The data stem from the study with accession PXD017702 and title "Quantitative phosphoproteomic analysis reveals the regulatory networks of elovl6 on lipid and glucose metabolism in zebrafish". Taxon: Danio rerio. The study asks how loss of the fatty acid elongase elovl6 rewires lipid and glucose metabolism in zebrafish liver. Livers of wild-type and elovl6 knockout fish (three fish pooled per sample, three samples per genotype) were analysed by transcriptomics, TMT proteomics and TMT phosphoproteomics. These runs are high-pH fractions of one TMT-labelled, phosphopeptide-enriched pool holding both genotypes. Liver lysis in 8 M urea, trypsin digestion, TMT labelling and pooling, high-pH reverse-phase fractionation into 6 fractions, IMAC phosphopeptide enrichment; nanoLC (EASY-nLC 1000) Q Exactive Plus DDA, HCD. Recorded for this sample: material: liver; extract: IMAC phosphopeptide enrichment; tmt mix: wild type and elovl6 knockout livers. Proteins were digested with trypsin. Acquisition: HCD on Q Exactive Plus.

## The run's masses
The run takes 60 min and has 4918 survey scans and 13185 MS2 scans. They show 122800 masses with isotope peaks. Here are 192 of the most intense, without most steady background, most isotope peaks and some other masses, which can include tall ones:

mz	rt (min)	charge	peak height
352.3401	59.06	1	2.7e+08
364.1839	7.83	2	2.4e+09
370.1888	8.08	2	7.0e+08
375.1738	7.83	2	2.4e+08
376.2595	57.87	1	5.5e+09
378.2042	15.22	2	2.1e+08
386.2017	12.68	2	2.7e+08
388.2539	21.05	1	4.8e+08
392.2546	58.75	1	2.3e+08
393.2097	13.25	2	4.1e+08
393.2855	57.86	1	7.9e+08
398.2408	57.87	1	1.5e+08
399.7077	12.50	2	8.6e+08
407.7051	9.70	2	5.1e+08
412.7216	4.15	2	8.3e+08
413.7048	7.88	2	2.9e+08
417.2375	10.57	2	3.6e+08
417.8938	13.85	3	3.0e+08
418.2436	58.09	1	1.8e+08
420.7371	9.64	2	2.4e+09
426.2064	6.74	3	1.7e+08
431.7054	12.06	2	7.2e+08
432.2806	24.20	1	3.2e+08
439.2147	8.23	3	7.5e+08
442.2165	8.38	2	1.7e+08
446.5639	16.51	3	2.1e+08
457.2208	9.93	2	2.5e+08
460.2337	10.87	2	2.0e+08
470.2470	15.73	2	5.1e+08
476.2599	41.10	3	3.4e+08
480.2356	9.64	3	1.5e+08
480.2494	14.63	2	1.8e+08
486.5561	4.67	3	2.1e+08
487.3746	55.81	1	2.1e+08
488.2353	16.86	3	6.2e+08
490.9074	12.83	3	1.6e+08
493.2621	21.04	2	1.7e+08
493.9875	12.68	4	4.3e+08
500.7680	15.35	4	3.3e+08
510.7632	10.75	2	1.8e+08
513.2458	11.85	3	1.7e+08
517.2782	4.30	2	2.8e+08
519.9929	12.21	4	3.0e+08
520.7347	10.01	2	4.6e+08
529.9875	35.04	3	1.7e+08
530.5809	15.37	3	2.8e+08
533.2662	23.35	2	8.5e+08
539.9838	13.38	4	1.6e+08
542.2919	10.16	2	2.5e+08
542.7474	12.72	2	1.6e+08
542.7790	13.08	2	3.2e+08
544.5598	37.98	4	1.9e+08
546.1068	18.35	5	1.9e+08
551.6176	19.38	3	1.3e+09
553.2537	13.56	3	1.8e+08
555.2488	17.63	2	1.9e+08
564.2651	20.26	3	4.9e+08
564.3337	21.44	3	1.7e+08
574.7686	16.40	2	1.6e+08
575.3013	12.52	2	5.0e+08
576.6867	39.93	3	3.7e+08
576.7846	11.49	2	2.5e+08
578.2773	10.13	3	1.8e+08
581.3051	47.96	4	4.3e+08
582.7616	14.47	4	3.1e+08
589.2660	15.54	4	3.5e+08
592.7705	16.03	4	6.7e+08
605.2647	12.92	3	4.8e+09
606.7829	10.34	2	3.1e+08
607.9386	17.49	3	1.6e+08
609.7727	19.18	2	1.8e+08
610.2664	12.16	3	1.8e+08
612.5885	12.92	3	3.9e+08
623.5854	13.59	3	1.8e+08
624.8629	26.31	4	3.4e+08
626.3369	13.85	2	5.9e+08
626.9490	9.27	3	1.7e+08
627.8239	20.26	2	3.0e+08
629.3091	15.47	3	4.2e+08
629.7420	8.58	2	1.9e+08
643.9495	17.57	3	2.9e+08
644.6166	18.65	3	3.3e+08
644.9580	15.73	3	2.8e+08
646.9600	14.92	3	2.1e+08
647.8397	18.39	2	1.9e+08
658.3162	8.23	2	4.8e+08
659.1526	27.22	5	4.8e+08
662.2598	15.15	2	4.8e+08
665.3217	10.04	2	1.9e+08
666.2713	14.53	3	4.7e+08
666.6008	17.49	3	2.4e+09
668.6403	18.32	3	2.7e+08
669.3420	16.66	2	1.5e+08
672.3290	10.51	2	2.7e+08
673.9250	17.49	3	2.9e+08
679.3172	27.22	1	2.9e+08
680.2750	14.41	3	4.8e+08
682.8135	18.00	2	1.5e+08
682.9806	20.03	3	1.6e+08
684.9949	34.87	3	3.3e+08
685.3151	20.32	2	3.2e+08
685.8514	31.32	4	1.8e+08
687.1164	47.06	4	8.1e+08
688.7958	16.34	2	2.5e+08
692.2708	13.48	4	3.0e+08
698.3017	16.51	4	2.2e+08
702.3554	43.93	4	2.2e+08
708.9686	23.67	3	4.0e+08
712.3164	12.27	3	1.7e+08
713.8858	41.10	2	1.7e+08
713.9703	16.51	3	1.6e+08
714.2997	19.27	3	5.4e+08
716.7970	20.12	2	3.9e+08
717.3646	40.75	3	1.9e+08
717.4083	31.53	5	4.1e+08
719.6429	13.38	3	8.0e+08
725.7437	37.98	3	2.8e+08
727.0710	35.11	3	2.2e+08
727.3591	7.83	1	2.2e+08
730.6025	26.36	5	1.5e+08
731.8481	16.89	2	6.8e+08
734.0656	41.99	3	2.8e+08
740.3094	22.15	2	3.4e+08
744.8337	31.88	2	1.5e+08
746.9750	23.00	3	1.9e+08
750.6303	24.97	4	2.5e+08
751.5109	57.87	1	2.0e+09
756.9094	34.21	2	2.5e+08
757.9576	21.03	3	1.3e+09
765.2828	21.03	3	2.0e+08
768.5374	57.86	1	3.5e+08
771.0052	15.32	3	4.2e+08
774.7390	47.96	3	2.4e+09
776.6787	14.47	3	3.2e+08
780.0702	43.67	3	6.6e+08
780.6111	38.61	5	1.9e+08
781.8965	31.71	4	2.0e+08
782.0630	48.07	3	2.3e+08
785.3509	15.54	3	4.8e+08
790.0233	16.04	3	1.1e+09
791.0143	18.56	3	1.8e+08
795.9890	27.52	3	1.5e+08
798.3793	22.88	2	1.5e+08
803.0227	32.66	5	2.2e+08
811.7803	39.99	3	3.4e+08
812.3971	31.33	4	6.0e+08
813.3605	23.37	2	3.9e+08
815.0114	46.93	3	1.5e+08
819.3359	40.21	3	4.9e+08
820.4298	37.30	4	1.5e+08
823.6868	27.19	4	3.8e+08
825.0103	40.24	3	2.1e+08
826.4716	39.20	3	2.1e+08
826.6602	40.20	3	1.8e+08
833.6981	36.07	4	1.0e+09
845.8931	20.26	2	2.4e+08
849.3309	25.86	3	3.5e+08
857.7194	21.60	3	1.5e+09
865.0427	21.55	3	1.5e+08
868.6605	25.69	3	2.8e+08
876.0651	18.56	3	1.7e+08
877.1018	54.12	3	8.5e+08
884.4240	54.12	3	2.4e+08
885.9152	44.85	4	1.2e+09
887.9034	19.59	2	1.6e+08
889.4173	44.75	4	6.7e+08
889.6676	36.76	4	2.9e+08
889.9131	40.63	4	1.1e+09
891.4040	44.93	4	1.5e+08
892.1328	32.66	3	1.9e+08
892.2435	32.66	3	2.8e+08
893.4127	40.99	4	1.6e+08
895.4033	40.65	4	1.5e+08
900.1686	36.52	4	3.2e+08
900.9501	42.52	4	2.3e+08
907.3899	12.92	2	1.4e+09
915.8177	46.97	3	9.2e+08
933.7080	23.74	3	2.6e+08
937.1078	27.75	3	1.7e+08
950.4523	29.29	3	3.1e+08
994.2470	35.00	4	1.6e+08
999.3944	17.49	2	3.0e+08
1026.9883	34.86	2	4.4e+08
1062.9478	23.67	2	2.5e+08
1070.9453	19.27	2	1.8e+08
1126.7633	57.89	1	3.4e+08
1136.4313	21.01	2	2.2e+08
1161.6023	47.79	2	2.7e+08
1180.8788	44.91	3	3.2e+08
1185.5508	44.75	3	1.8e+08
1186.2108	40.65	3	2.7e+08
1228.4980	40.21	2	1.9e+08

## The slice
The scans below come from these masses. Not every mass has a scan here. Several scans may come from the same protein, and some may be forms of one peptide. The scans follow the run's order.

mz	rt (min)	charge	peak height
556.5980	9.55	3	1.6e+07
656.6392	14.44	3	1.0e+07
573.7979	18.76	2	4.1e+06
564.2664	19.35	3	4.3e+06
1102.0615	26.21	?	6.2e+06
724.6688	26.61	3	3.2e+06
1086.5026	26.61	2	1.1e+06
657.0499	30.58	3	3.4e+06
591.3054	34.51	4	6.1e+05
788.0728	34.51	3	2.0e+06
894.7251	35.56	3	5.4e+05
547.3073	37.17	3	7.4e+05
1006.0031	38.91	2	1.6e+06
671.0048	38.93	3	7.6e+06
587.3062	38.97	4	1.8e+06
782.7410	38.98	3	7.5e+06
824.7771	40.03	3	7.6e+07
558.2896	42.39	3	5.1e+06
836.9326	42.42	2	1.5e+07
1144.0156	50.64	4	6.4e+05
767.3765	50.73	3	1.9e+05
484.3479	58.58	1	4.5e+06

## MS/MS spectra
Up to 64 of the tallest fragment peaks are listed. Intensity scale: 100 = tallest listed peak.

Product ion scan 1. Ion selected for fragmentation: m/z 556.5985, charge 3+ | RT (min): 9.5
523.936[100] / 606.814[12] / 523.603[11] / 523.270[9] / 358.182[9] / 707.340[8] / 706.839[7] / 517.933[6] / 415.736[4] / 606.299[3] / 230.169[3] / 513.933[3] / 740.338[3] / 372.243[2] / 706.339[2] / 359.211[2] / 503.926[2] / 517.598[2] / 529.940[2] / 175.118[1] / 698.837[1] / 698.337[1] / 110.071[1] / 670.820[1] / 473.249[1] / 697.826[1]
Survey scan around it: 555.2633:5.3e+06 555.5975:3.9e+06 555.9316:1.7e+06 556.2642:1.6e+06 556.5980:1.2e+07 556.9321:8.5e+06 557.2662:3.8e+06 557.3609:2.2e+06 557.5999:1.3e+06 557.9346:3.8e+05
Peak labels:
  175.118 y1 +R
  359.211 b1 +(tmt)-E
  740.338 b4 +HED
  606.814 b6 2+ +K(tmt)D
  358.182 y4-H3PO4
  415.736 y6-H3PO4 2+
  473.249 y7-H3PO4 2+
  606.299 y9-H3PO4 2+
  698.337 b9-H3PO4 2+
  523.936 precursor-H3PO4 3+
  110.071 imm(H)
  230.169 intact tag
  698.837 b9-H3PO4 2+ iso1
Proposed peptide: (tmt)-EHEDK(tmt)DGGS(ph)R
Reliability: 99%

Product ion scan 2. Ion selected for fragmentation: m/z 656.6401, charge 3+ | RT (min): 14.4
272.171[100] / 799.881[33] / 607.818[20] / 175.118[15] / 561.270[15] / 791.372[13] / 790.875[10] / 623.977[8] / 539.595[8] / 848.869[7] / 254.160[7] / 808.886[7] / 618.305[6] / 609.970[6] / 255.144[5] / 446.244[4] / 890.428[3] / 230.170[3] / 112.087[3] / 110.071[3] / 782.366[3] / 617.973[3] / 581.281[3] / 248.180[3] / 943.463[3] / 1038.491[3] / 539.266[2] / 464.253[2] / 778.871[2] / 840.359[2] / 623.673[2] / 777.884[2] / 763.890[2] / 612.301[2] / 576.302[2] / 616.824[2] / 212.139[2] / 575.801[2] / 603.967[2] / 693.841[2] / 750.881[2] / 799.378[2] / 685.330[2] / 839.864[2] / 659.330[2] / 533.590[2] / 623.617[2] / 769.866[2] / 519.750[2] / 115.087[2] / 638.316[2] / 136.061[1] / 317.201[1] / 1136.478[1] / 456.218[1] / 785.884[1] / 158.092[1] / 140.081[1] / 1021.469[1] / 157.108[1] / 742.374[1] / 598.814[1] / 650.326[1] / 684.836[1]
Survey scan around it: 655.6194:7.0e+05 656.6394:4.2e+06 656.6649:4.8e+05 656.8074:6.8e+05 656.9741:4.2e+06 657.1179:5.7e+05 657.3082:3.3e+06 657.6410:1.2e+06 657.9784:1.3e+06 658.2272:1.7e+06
Peak labels:
  175.118 y1 +R
  272.171 y2 +P
  539.266 y10 2+
  317.201 b1 +(tmt)-S
  1136.478 b8
  848.869 b13 2+
  157.108 y1-H2O
  158.092 y1-NH3
  254.160 y2-H2O
  255.144 y2-NH3
  742.374 b12-H3PO4 2+
  799.881 b13-H3PO4 2+
  839.864 b13-H2O 2+
  840.359 b13-NH3 2+
  623.977 precursor-H3PO4 3+
  112.087 imm(R-NH3)
  230.170 intact tag
Proposed peptide: (tmt)-SLT(ph)IS(ph)TSGSTTRDPR
Reliability: 35%
Competing matches: (tmt)-S(ph)LTIS(ph)TSGSTTRDPR [5%]; anything else [60%]
The fragments leave the site open.

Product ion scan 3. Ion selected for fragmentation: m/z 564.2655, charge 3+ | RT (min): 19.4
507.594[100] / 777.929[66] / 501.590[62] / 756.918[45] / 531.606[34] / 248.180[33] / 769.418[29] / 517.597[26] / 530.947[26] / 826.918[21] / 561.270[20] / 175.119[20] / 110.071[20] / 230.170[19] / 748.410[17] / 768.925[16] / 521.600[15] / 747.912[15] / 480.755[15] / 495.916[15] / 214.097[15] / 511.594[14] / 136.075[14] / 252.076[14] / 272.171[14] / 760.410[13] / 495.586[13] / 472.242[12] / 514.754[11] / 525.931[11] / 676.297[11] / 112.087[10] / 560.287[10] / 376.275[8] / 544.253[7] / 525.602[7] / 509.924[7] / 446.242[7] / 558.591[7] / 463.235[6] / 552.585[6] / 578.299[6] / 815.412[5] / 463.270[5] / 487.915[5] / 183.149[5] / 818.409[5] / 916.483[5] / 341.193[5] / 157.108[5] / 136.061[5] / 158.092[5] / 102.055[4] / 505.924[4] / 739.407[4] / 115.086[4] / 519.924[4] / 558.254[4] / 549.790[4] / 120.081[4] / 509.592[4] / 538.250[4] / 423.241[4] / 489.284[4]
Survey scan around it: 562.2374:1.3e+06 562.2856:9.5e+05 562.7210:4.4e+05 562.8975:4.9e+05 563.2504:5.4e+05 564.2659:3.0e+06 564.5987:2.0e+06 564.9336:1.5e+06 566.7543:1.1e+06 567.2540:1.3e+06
Peak labels: none
Proposed peptide: unassigned

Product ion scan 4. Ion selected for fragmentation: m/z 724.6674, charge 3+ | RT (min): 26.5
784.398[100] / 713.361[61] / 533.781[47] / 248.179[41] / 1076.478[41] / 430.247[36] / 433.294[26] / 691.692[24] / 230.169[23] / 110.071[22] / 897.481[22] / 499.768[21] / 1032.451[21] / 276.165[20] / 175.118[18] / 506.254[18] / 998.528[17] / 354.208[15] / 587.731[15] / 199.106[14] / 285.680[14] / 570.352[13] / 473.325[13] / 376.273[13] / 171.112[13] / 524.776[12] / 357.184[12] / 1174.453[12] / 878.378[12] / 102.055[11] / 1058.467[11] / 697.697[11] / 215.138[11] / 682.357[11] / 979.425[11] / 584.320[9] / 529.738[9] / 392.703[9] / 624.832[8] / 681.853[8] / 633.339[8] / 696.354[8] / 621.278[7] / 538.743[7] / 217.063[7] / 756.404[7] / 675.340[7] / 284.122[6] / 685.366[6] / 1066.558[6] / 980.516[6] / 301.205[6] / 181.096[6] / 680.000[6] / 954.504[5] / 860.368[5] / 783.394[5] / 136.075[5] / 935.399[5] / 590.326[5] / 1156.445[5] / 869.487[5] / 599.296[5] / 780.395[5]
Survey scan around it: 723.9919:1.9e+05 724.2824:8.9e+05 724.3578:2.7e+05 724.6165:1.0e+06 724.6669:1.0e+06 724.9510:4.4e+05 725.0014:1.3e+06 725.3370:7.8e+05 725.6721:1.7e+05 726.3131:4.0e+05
Peak labels:
  175.118 y1 +R
  276.165 y2 +T
  506.254 y4 +TE
  621.278 y5 +D
  1174.453 y10
  587.731 y10 2+
  301.205 b1 +(tmt)-A
  430.247 b2 +E
  584.320 b4 +PG
  713.361 b5 +E
  784.398 b6 +A
  897.481 b7 +L
  998.528 b8 +T
  878.378 y8-H3PO4
  979.425 y9-H3PO4
  1076.478 y10-H3PO4
  1156.445 y10-H2O
  538.743 y10-H3PO4 2+
  980.516 b8-H2O
  685.366 a5
  756.404 a6
  869.487 a7
  171.112 internal TP-CO
  181.096 internal TP-H2O
  199.106 internal TP
  215.138 internal LT
  284.122 internal EPG
  102.055 imm(E)
  230.169 intact tag
Proposed peptide: (tmt)-AEPGEALTPTSTS(ph)DTETR
Reliability: 50%
Competing matches: (tmt)-AEPGEALTPTS(ph)TSDTETR [30%]; (tmt)-AEPGEALTPTST(ph)SDTETR [15%]
The fragments leave the site open.

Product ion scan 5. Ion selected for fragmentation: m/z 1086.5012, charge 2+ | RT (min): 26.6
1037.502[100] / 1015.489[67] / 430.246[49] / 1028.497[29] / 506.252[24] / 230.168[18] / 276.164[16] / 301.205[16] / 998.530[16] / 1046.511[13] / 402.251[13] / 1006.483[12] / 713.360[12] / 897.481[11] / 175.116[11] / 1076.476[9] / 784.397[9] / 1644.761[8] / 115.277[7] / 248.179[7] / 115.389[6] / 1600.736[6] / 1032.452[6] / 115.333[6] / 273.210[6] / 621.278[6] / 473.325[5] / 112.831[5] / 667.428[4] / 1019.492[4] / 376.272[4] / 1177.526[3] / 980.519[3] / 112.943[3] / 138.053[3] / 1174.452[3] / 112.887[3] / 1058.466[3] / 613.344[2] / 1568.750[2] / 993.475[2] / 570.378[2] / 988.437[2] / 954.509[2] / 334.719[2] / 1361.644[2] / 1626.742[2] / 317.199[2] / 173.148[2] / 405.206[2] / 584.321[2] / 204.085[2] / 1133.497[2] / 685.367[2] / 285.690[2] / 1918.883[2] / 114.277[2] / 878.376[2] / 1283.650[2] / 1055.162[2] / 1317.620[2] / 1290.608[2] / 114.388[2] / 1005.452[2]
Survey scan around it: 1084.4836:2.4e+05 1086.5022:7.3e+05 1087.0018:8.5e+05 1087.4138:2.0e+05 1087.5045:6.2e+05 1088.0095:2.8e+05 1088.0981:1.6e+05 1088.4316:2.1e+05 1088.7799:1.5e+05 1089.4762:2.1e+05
Peak labels:
  175.116 y1 +R
  276.164 y2 +T
  405.206 y3 +E
  506.252 y4 +T
  621.278 y5 +D
  1174.452 y10
  301.205 b1 +(tmt)-A
  430.246 b2 +E
  584.321 b4 +PG
  713.360 b5 +E
  784.397 b6 +A
  897.481 b7 +L
  998.530 b8 +T
  1283.650 b11 +PTS
  878.376 y8-H3PO4
  1076.476 y10-H3PO4
  1177.526 y11-H3PO4
  1290.608 y12-H3PO4
  1361.644 y13-H3PO4
  1644.761 y16-H3PO4
  980.519 b8-H2O
  1568.750 b14-H3PO4
  273.210 a1
  402.251 a2
  685.367 a5
  1037.502 precursor-H3PO4 2+
  230.168 intact tag
Proposed peptide: (tmt)-AEPGEALTPTSTS(ph)DTETR
Reliability: 75%
Competing matches: (tmt)-AEPGEALTPTST(ph)SDTETR [15%]; (tmt)-AEPGEALTPTS(ph)TSDTETR [10%]
The fragments leave the site open.

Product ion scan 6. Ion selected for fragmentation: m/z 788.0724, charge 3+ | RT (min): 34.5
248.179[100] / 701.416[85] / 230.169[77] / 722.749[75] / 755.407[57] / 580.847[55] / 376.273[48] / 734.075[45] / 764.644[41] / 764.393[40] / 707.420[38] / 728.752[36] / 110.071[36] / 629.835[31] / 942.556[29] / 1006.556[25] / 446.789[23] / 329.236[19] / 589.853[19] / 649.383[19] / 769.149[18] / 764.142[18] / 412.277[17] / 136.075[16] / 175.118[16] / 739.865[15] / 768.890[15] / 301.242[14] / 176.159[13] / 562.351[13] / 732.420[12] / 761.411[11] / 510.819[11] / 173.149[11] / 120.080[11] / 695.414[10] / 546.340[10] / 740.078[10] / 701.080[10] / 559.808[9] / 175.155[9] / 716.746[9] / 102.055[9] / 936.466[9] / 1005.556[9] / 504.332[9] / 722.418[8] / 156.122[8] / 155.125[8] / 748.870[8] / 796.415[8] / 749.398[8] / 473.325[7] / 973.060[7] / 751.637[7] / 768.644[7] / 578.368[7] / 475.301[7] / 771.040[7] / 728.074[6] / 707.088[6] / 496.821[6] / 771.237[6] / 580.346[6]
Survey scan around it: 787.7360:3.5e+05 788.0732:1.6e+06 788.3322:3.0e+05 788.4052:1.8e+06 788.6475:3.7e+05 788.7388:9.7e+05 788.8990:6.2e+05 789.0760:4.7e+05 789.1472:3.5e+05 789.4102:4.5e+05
Peak labels:
  376.273 y1 +K(tmt)
  562.351 y2 +W
  649.383 y3 +S
  796.415 y4 +M(ox)
  1006.556 y6 +PL
  329.236 b1 +(tmt)-V
  412.277 b3 2+ +HK(tmt)
  559.808 b6 2+ +S(ph)GA
  732.420 y4-CH4SO
  942.556 y6-CH4SO
  446.789 b4-H3PO4 2+
  475.301 b5-H3PO4 2+
  510.819 b6-H3PO4 2+
  546.340 b7-H3PO4 2+
  629.835 b8-H3PO4 2+
  301.242 a1
  755.407 precursor-H3PO4 3+
  110.071 imm(H)
  230.169 intact tag
Proposed peptide: (tmt)-VHK(tmt)S(ph)GAAS(ph)PLM(ox)SWK(tmt)
Reliability: 99%

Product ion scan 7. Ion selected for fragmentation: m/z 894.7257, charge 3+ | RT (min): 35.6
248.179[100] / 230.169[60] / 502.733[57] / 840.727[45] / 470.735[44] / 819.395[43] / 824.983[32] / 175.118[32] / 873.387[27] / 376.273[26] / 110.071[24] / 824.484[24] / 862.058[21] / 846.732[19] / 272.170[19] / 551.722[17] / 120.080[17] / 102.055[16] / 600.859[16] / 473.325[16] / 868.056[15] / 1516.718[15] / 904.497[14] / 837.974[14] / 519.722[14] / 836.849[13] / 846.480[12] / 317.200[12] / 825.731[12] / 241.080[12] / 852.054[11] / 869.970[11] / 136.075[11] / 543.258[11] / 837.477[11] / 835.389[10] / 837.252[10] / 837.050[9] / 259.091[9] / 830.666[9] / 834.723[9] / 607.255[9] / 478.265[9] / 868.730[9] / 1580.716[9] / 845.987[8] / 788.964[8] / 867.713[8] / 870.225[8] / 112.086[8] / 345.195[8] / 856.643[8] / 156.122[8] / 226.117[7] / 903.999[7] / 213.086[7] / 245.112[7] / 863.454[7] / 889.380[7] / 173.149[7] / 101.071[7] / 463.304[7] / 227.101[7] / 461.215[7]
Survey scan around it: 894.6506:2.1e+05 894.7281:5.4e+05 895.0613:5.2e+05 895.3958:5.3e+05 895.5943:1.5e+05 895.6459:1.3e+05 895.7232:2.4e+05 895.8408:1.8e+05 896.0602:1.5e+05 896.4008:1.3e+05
Peak labels:
  175.118 y1 +R
  1580.716 y13
  345.195 b1 +(tmt)-D
  607.255 b3 +M(ox)D
  461.215 b6 2+ +ASR
  551.722 b7 2+ +T(ph)
  1516.718 y13-CH4SO
  543.258 b3-CH4SO
  502.733 b7-H3PO4 2+
  317.200 a1
  862.058 precursor-H3PO4 3+
  873.387 precursor-CH4SO 3+
  102.055 imm(E)
  112.086 imm(R-NH3)
  120.080 imm(F)
  230.169 intact tag
Proposed peptide: (tmt)-DM(ox)DASRT(ph)PLSEAEFEEIM(ox)NR
Reliability: 85%
Competing matches: anything else [15%]

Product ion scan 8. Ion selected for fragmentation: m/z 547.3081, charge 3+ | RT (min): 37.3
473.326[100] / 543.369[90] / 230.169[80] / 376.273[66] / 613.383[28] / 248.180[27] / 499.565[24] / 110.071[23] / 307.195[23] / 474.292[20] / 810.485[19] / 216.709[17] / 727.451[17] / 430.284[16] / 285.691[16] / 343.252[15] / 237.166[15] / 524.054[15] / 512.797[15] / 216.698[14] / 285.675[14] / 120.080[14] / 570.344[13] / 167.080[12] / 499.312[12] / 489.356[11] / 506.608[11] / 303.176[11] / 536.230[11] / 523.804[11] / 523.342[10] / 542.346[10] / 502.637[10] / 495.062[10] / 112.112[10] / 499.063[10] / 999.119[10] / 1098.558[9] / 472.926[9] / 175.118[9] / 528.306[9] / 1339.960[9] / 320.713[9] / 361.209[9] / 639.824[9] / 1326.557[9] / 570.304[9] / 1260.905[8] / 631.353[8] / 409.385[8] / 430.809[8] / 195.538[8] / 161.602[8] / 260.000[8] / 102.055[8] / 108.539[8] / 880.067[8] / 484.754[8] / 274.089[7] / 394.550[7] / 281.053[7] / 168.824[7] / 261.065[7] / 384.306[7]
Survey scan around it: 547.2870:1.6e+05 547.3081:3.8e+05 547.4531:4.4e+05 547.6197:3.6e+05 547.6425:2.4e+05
Peak labels:
  376.273 y1 +K(tmt)
  473.326 y2 +P
  237.166 y2 2+
  343.252 b1 +(tmt)-I
  430.284 b2 +S
  543.369 b3 +L
  727.451 b5 +PS
  542.346 y3-H3PO4
  613.383 y4-H3PO4
  307.195 y4-H3PO4 2+
  810.485 b6-H2O
  230.169 intact tag
Proposed peptide: (tmt)-ISLPSTTAS(ph)PK(tmt)
Reliability: 90%

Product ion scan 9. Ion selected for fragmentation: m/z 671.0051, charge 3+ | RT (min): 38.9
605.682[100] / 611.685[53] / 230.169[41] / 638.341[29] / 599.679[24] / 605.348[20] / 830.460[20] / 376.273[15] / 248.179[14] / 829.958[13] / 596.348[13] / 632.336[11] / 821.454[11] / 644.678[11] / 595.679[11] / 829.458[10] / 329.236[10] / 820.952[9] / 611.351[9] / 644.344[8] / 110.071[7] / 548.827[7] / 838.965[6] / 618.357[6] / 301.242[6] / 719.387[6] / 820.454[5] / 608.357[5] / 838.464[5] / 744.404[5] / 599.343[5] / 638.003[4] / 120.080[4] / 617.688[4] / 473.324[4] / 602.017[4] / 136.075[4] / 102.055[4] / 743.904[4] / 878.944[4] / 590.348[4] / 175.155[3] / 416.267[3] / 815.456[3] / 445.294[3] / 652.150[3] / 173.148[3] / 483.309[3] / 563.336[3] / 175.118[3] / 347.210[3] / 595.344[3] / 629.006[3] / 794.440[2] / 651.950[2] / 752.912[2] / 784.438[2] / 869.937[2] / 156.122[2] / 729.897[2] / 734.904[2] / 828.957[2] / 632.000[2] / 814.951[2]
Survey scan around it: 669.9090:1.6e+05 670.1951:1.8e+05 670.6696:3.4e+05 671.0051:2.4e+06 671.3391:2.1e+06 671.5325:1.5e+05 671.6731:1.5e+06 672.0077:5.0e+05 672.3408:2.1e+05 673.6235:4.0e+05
Peak labels:
  376.273 y1 +K(tmt)
  329.236 b1 +(tmt)-V
  416.267 b2 +S
  563.336 b3 +F
  445.294 y2-H3PO4
  608.357 y3-H3PO4
  483.309 y4-H3PO4 2+
  548.827 y5-H3PO4 2+
  632.336 y6-H3PO4 2+
  719.387 b5-H3PO4
  644.344 b7-H2O 2+
  301.242 a1
  638.341 precursor-H3PO4 3+
  120.080 imm(F)
  136.075 imm(Y)
  230.169 intact tag
Proposed peptide: (tmt)-VSFSS(ph)MK(tmt)YS(ph)K(tmt)
Reliability: 85%
Competing matches: (tmt)-VSFS(ph)SMK(tmt)YS(ph)K(tmt) [15%]
The fragments leave the site open.

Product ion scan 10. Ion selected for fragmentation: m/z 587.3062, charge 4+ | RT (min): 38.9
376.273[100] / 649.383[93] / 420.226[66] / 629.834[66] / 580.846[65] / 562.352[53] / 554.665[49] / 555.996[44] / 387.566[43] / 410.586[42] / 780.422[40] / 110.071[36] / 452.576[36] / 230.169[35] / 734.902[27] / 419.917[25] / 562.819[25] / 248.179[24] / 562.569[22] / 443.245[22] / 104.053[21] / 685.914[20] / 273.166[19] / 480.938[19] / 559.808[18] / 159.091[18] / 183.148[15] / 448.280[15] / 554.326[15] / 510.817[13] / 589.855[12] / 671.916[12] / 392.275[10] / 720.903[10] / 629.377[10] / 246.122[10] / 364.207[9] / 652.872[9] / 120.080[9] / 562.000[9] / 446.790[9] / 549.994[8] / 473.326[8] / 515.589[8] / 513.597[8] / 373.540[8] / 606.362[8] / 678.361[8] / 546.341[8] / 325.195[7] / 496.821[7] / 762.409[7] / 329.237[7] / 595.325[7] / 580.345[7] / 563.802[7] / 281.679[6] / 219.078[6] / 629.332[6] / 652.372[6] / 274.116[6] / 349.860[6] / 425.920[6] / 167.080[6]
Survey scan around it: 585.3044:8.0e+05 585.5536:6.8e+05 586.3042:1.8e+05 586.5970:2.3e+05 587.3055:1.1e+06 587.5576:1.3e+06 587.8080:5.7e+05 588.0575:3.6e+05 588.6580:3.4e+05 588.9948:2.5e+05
Against scan 6, the neutral mass is about 16.00 Da lighter. The peaks in common include scan 6's b1, b6 2+, y1, y2 and y3. Moved by the same mass: scan 6's y4 to 780.422.
Peak labels:
  376.273 y1 +K(tmt)
  562.352 y2 +W
  281.679 y2 2+
  649.383 y3 +S
  325.195 y3 2+
  780.422 y4 +M
  329.237 b1 +(tmt)-V
  349.860 b5 3+
  559.808 b6 2+ +A
  373.540 b6 3+
  595.325 b7 2+ +A
  273.166 y2-NH3 2+
  762.409 y4-H2O
  448.280 b2-H2O
  446.790 b4-H3PO4 2+
  510.817 b6-H3PO4 2+
  546.341 b7-H3PO4 2+
  629.834 b8-H3PO4 2+
  678.361 b9-H3PO4 2+
  734.902 b10-H3PO4 2+
  219.078 internal MS
  246.122 internal SW-CO
  274.116 internal SW
  104.053 imm(M)
  110.071 imm(H)
  159.091 imm(W)
  230.169 intact tag
Proposed peptide: (tmt)-VHK(tmt)S(ph)GAAS(ph)PLMSWK(tmt)
Reliability: 99%

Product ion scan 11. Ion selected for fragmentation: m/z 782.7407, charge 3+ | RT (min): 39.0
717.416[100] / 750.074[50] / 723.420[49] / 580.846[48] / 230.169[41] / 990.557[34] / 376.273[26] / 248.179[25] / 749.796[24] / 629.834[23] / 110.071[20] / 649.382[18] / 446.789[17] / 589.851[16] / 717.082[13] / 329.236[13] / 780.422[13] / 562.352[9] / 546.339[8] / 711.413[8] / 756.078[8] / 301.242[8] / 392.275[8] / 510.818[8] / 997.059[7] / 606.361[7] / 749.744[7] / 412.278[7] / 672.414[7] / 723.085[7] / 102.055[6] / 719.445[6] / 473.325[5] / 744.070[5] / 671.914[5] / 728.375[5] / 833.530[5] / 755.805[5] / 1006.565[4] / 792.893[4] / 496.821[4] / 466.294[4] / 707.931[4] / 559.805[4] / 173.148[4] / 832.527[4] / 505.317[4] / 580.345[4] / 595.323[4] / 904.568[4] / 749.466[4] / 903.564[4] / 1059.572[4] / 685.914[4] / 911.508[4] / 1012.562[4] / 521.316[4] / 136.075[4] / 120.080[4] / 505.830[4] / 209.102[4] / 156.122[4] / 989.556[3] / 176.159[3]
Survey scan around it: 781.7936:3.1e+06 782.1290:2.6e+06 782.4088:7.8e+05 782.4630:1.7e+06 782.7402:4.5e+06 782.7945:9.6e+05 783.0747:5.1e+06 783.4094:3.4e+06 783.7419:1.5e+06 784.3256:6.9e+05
Same neutral mass as scan 10, in a different charge state and at about the same time. The peaks in common include that scan's b1, b6 2+, b7 2+, y1, y2, y3 and y4.
Peak labels:
  376.273 y1 +K(tmt)
  562.352 y2 +W
  649.382 y3 +S
  780.422 y4 +M
  329.236 b1 +(tmt)-V
  466.294 b2 +H
  412.278 b3 2+ +K(tmt)
  559.805 b6 2+ +S(ph)GA
  595.323 b7 2+ +A
  1059.572 y7-H3PO4
  446.789 b4-H3PO4 2+
  510.818 b6-H3PO4 2+
  546.339 b7-H3PO4 2+
  629.834 b8-H3PO4 2+
  301.242 a1
  750.074 precursor-H3PO4 3+
  110.071 imm(H)
  230.169 intact tag
Proposed peptide: (tmt)-VHK(tmt)S(ph)GAAS(ph)PLMSWK(tmt)
Reliability: 99%

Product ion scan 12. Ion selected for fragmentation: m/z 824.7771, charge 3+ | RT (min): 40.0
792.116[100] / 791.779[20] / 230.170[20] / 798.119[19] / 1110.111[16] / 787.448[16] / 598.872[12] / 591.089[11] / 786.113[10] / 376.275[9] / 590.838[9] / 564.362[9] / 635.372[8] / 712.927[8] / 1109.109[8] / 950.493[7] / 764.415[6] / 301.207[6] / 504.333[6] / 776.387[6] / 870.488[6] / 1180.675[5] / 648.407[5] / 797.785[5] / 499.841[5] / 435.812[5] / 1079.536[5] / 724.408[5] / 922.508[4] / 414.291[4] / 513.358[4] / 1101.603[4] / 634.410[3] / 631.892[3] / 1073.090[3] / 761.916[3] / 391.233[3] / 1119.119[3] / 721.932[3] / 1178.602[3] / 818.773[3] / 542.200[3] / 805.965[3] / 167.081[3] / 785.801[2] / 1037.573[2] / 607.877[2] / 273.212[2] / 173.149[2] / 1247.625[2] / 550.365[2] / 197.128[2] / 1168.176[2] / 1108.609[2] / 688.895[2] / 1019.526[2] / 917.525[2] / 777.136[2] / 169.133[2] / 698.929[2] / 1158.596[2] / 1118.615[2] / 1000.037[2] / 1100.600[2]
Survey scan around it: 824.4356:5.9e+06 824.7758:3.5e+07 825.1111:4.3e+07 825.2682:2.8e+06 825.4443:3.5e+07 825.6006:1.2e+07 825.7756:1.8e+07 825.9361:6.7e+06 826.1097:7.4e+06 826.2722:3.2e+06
Peak labels: none
Proposed peptide: no reliable match

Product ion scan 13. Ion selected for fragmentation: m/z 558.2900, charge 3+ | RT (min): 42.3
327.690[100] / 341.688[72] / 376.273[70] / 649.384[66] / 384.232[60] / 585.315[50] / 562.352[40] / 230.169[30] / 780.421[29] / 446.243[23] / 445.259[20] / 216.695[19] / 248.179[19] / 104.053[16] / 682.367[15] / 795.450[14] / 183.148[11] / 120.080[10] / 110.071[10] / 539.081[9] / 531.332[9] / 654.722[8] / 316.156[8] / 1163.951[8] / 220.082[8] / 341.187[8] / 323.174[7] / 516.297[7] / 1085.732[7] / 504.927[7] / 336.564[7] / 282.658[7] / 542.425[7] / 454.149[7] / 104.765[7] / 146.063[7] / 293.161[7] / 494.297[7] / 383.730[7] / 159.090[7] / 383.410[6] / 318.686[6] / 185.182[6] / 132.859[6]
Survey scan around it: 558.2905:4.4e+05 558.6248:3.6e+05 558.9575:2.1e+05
Compared with scan 10, this peptide measures about 673.35 Da lighter. Recurring here: scan 10's y1, y2, y3 and y4.
Peak labels:
  376.273 y1 +K(tmt)
  562.352 y2 +W
  649.384 y3 +S
  780.421 y4 +M
  445.259 b3 +(tmt)-SGA
  516.297 b4 +A
  585.315 b5-H3PO4
  682.367 b6-H3PO4
  795.450 b7-H3PO4
  104.053 imm(M)
  159.090 imm(W)
  230.169 intact tag
Proposed peptide: (tmt)-SGAAS(ph)PLMSWK(tmt)
Reliability: 99%

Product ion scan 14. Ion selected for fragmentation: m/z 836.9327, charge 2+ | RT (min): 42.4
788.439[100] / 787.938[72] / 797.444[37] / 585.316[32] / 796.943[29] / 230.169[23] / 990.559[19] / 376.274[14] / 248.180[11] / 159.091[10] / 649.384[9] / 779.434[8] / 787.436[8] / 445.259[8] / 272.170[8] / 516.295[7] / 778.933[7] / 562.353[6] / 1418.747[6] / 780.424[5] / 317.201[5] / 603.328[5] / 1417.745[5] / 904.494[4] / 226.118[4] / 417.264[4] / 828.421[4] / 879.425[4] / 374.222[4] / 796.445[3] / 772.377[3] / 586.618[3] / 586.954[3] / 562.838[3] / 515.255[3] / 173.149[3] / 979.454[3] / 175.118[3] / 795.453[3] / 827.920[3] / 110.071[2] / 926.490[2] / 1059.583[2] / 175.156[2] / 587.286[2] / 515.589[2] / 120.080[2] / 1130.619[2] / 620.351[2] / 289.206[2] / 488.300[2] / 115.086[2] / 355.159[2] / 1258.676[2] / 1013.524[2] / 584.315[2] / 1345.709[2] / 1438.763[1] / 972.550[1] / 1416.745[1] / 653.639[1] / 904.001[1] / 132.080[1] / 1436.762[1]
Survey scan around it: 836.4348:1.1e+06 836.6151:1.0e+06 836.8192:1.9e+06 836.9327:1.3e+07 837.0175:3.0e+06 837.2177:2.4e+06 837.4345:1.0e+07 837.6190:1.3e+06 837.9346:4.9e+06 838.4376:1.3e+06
The same neutral mass as scan 13, at another charge and at about the same time. Recurring here: scan 13's b3, b4, y1, y2, y3 and y4.
Peak labels:
  376.274 y1 +K(tmt)
  562.353 y2 +W
  649.384 y3 +S
  780.424 y4 +M
  990.559 y6 +PL
  317.201 b1 +(tmt)-S
  374.222 b2 +G
  445.259 b3 +A
  516.295 b4 +A
  972.550 y6-H2O
  1059.583 y7-H3PO4
  1130.619 y8-H3PO4
  1258.676 y10-H3PO4
  585.316 b5-H3PO4
  795.453 b7-H3PO4
  926.490 b8-H3PO4
  1013.524 b9-H3PO4
  289.206 a1
  417.264 a3
  488.300 a4
  787.938 precursor-H3PO4 2+
  827.920 precursor-H2O 2+
  828.421 precursor-NH3 2+
  159.091 imm(W)
  230.169 intact tag
  788.439 precursor-H3PO4 2+ iso1
Proposed peptide: (tmt)-SGAAS(ph)PLMSWK(tmt)
Reliability: 99%

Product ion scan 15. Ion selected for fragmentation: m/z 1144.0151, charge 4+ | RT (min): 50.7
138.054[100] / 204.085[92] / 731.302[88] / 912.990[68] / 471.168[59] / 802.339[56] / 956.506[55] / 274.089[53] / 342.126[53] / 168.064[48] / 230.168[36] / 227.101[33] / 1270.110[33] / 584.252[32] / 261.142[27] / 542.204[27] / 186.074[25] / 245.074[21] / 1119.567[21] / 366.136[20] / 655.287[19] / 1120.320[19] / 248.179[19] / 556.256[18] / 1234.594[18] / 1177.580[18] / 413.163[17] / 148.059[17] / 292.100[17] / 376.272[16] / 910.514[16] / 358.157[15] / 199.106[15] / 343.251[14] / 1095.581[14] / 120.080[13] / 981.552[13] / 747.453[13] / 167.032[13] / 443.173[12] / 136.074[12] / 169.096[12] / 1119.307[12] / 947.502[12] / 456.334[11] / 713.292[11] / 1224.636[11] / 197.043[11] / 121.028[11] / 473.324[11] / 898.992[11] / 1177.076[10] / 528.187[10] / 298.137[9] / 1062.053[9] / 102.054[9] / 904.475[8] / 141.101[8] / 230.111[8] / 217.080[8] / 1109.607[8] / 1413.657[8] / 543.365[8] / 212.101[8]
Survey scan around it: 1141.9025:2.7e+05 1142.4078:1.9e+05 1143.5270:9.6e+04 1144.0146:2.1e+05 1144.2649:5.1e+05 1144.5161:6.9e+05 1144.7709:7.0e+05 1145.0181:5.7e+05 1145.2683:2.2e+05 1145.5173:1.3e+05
Peak labels:
  148.059 y1 +E
  261.142 y2 +L
  731.302 y6
  802.339 y7 +A
  343.251 b1 +(tmt)-L
  456.334 b2 +L
  543.365 b3 +S
  747.453 b5 +FG
  910.514 b6 +Y
  981.552 b7 +A
  1109.607 b8 +Q
  1224.636 b9 +D
  912.990 b12 2+ +ENK(tmt)
  956.506 b13 2+ +S
  1062.053 b15 2+ +PN
  1119.567 b16 2+ +D
  1177.076 b17 2+ +D
  1234.594 b18 2+ +D
  1270.110 b19 2+ +A
  713.292 y6-H2O
  904.475 b12-NH3 2+
  947.502 b13-H2O 2+
  1413.657 b22-H3PO4 2+
  298.137 internal APE
  342.126 internal PED
  358.157 internal DEL
  413.163 internal APED
  471.168 internal PEDE
  584.252 internal PEDEL
  102.054 imm(E)
  120.080 imm(F)
  136.074 imm(Y)
  230.168 intact tag
  1177.580 b17 2+ iso1
Proposed peptide: (tmt)-LLSFGYAQDENK(tmt)SPNDDDAS(ph)SMTSEQTSTIAPEDELE
Reliability: 30%
Competing matches: (tmt)-LLSFGYAQDENK(tmt)SPNDDDASS(ph)MTSEQTSTIAPEDELE [20%]; (tmt)-LLSFGYAQDENK(tmt)SPNDDDASSMTSEQTS(ph)TIAPEDELE [15%]; (tmt)-LLSFGYAQDENK(tmt)SPNDDDASSMTS(ph)EQTSTIAPEDELE [15%]; anything else [20%]
The fragments leave the site open.

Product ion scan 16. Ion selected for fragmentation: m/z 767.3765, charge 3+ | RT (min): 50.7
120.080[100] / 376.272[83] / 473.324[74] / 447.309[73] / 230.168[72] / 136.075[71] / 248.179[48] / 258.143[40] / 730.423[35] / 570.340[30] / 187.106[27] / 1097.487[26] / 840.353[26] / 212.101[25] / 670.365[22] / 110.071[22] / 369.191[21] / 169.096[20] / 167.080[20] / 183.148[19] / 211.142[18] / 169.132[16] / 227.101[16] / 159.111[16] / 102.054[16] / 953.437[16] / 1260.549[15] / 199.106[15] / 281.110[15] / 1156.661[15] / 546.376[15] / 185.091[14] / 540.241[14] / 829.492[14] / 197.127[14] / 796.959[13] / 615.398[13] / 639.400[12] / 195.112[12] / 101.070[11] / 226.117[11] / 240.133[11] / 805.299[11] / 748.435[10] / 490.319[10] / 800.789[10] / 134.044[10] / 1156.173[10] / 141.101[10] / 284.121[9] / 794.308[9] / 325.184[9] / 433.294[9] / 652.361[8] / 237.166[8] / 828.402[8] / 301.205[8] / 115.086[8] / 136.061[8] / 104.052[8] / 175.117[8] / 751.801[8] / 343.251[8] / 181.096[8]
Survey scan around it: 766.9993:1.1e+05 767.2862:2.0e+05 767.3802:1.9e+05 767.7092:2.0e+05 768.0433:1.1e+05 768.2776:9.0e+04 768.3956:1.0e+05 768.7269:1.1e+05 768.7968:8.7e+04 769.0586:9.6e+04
Peak labels:
  376.272 y1 +K(tmt)
  447.309 y2 +A
  546.376 y3 +V
  828.402 y5 +DS(ph)
  840.353 b5
  953.437 b6 +I
  1097.487 b8 +SG
  1260.549 b9 +Y
  615.398 y4-H3PO4
  730.423 y5-H3PO4
  829.492 y6-H3PO4
  240.133 internal GIS-H2O
  258.143 internal GIS
  104.052 imm(M)
  120.080 imm(F)
  136.075 imm(Y)
  230.168 intact tag
Proposed peptide: (tmt)-MC(cam)DFGISGYLVDS(ph)VAK(tmt)
Reliability: 99%

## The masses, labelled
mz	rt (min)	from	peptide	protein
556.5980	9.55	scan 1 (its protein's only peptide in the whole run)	(tmt)-EHEDK(tmt)DGGS(ph)R	camsap1b (rests on one peptide)
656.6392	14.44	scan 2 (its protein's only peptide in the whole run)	(tmt)-SLT(ph)IS(ph)TSGSTTRDPR (only a guess)	dmxl1, if the peptide is right (rests on one peptide)
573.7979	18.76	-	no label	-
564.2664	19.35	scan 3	no label	-
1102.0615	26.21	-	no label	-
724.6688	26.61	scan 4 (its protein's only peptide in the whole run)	(tmt)-AEPGEALTPTSTS(ph)DTETR (site uncertain)	usp34 (rests on one peptide)
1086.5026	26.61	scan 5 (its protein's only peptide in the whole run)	(tmt)-AEPGEALTPTSTS(ph)DTETR (site uncertain)	usp34 (rests on one peptide)
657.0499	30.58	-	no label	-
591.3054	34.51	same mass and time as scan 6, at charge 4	(tmt)-VHK(tmt)S(ph)GAAS(ph)PLM(ox)SWK(tmt)	Uncharacterized protein isoform X1 (A0AC58ISR3)
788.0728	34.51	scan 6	(tmt)-VHK(tmt)S(ph)GAAS(ph)PLM(ox)SWK(tmt)	Uncharacterized protein isoform X1 (A0AC58ISR3)
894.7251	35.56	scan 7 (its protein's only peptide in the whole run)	(tmt)-DM(ox)DASRT(ph)PLSEAEFEEIM(ox)NR	cpsf6 (rests on one peptide)
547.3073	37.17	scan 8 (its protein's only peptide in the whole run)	(tmt)-ISLPSTTAS(ph)PK(tmt)	gemin4 (rests on one peptide)
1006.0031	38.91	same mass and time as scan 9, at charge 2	(tmt)-VSFSS(ph)MK(tmt)YS(ph)K(tmt) (site uncertain)	f2rl1.2
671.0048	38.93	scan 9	(tmt)-VSFSS(ph)MK(tmt)YS(ph)K(tmt) (site uncertain)	f2rl1.2
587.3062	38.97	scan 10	(tmt)-VHK(tmt)S(ph)GAAS(ph)PLMSWK(tmt)	Uncharacterized protein isoform X1 (A0AC58ISR3)
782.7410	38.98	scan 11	(tmt)-VHK(tmt)S(ph)GAAS(ph)PLMSWK(tmt)	Uncharacterized protein isoform X1 (A0AC58ISR3)
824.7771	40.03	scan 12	no label	-
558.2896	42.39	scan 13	(tmt)-SGAAS(ph)PLMSWK(tmt)	Uncharacterized protein isoform X1 (A0AC58ISR3)
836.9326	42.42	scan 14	(tmt)-SGAAS(ph)PLMSWK(tmt)	Uncharacterized protein isoform X1 (A0AC58ISR3)
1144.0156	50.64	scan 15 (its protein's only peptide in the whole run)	(tmt)-LLSFGYAQDENK(tmt)SPNDDDAS(ph)SMTSEQTSTIAPEDELE (only a guess)	si:dkey-276j7.1, if the peptide is right (rests on one peptide)
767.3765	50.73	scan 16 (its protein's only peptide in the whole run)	(tmt)-MC(cam)DFGISGYLVDS(ph)VAK(tmt)	map2k6 (rests on one peptide)
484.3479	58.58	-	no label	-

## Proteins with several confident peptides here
- Scans 6, 10, 11, 13 and 14: 2 peptides of Uncharacterized protein isoform X1 (LOC100001114, A0AC58ISR3). These scans cover residues 73-86 of its 1237 residues.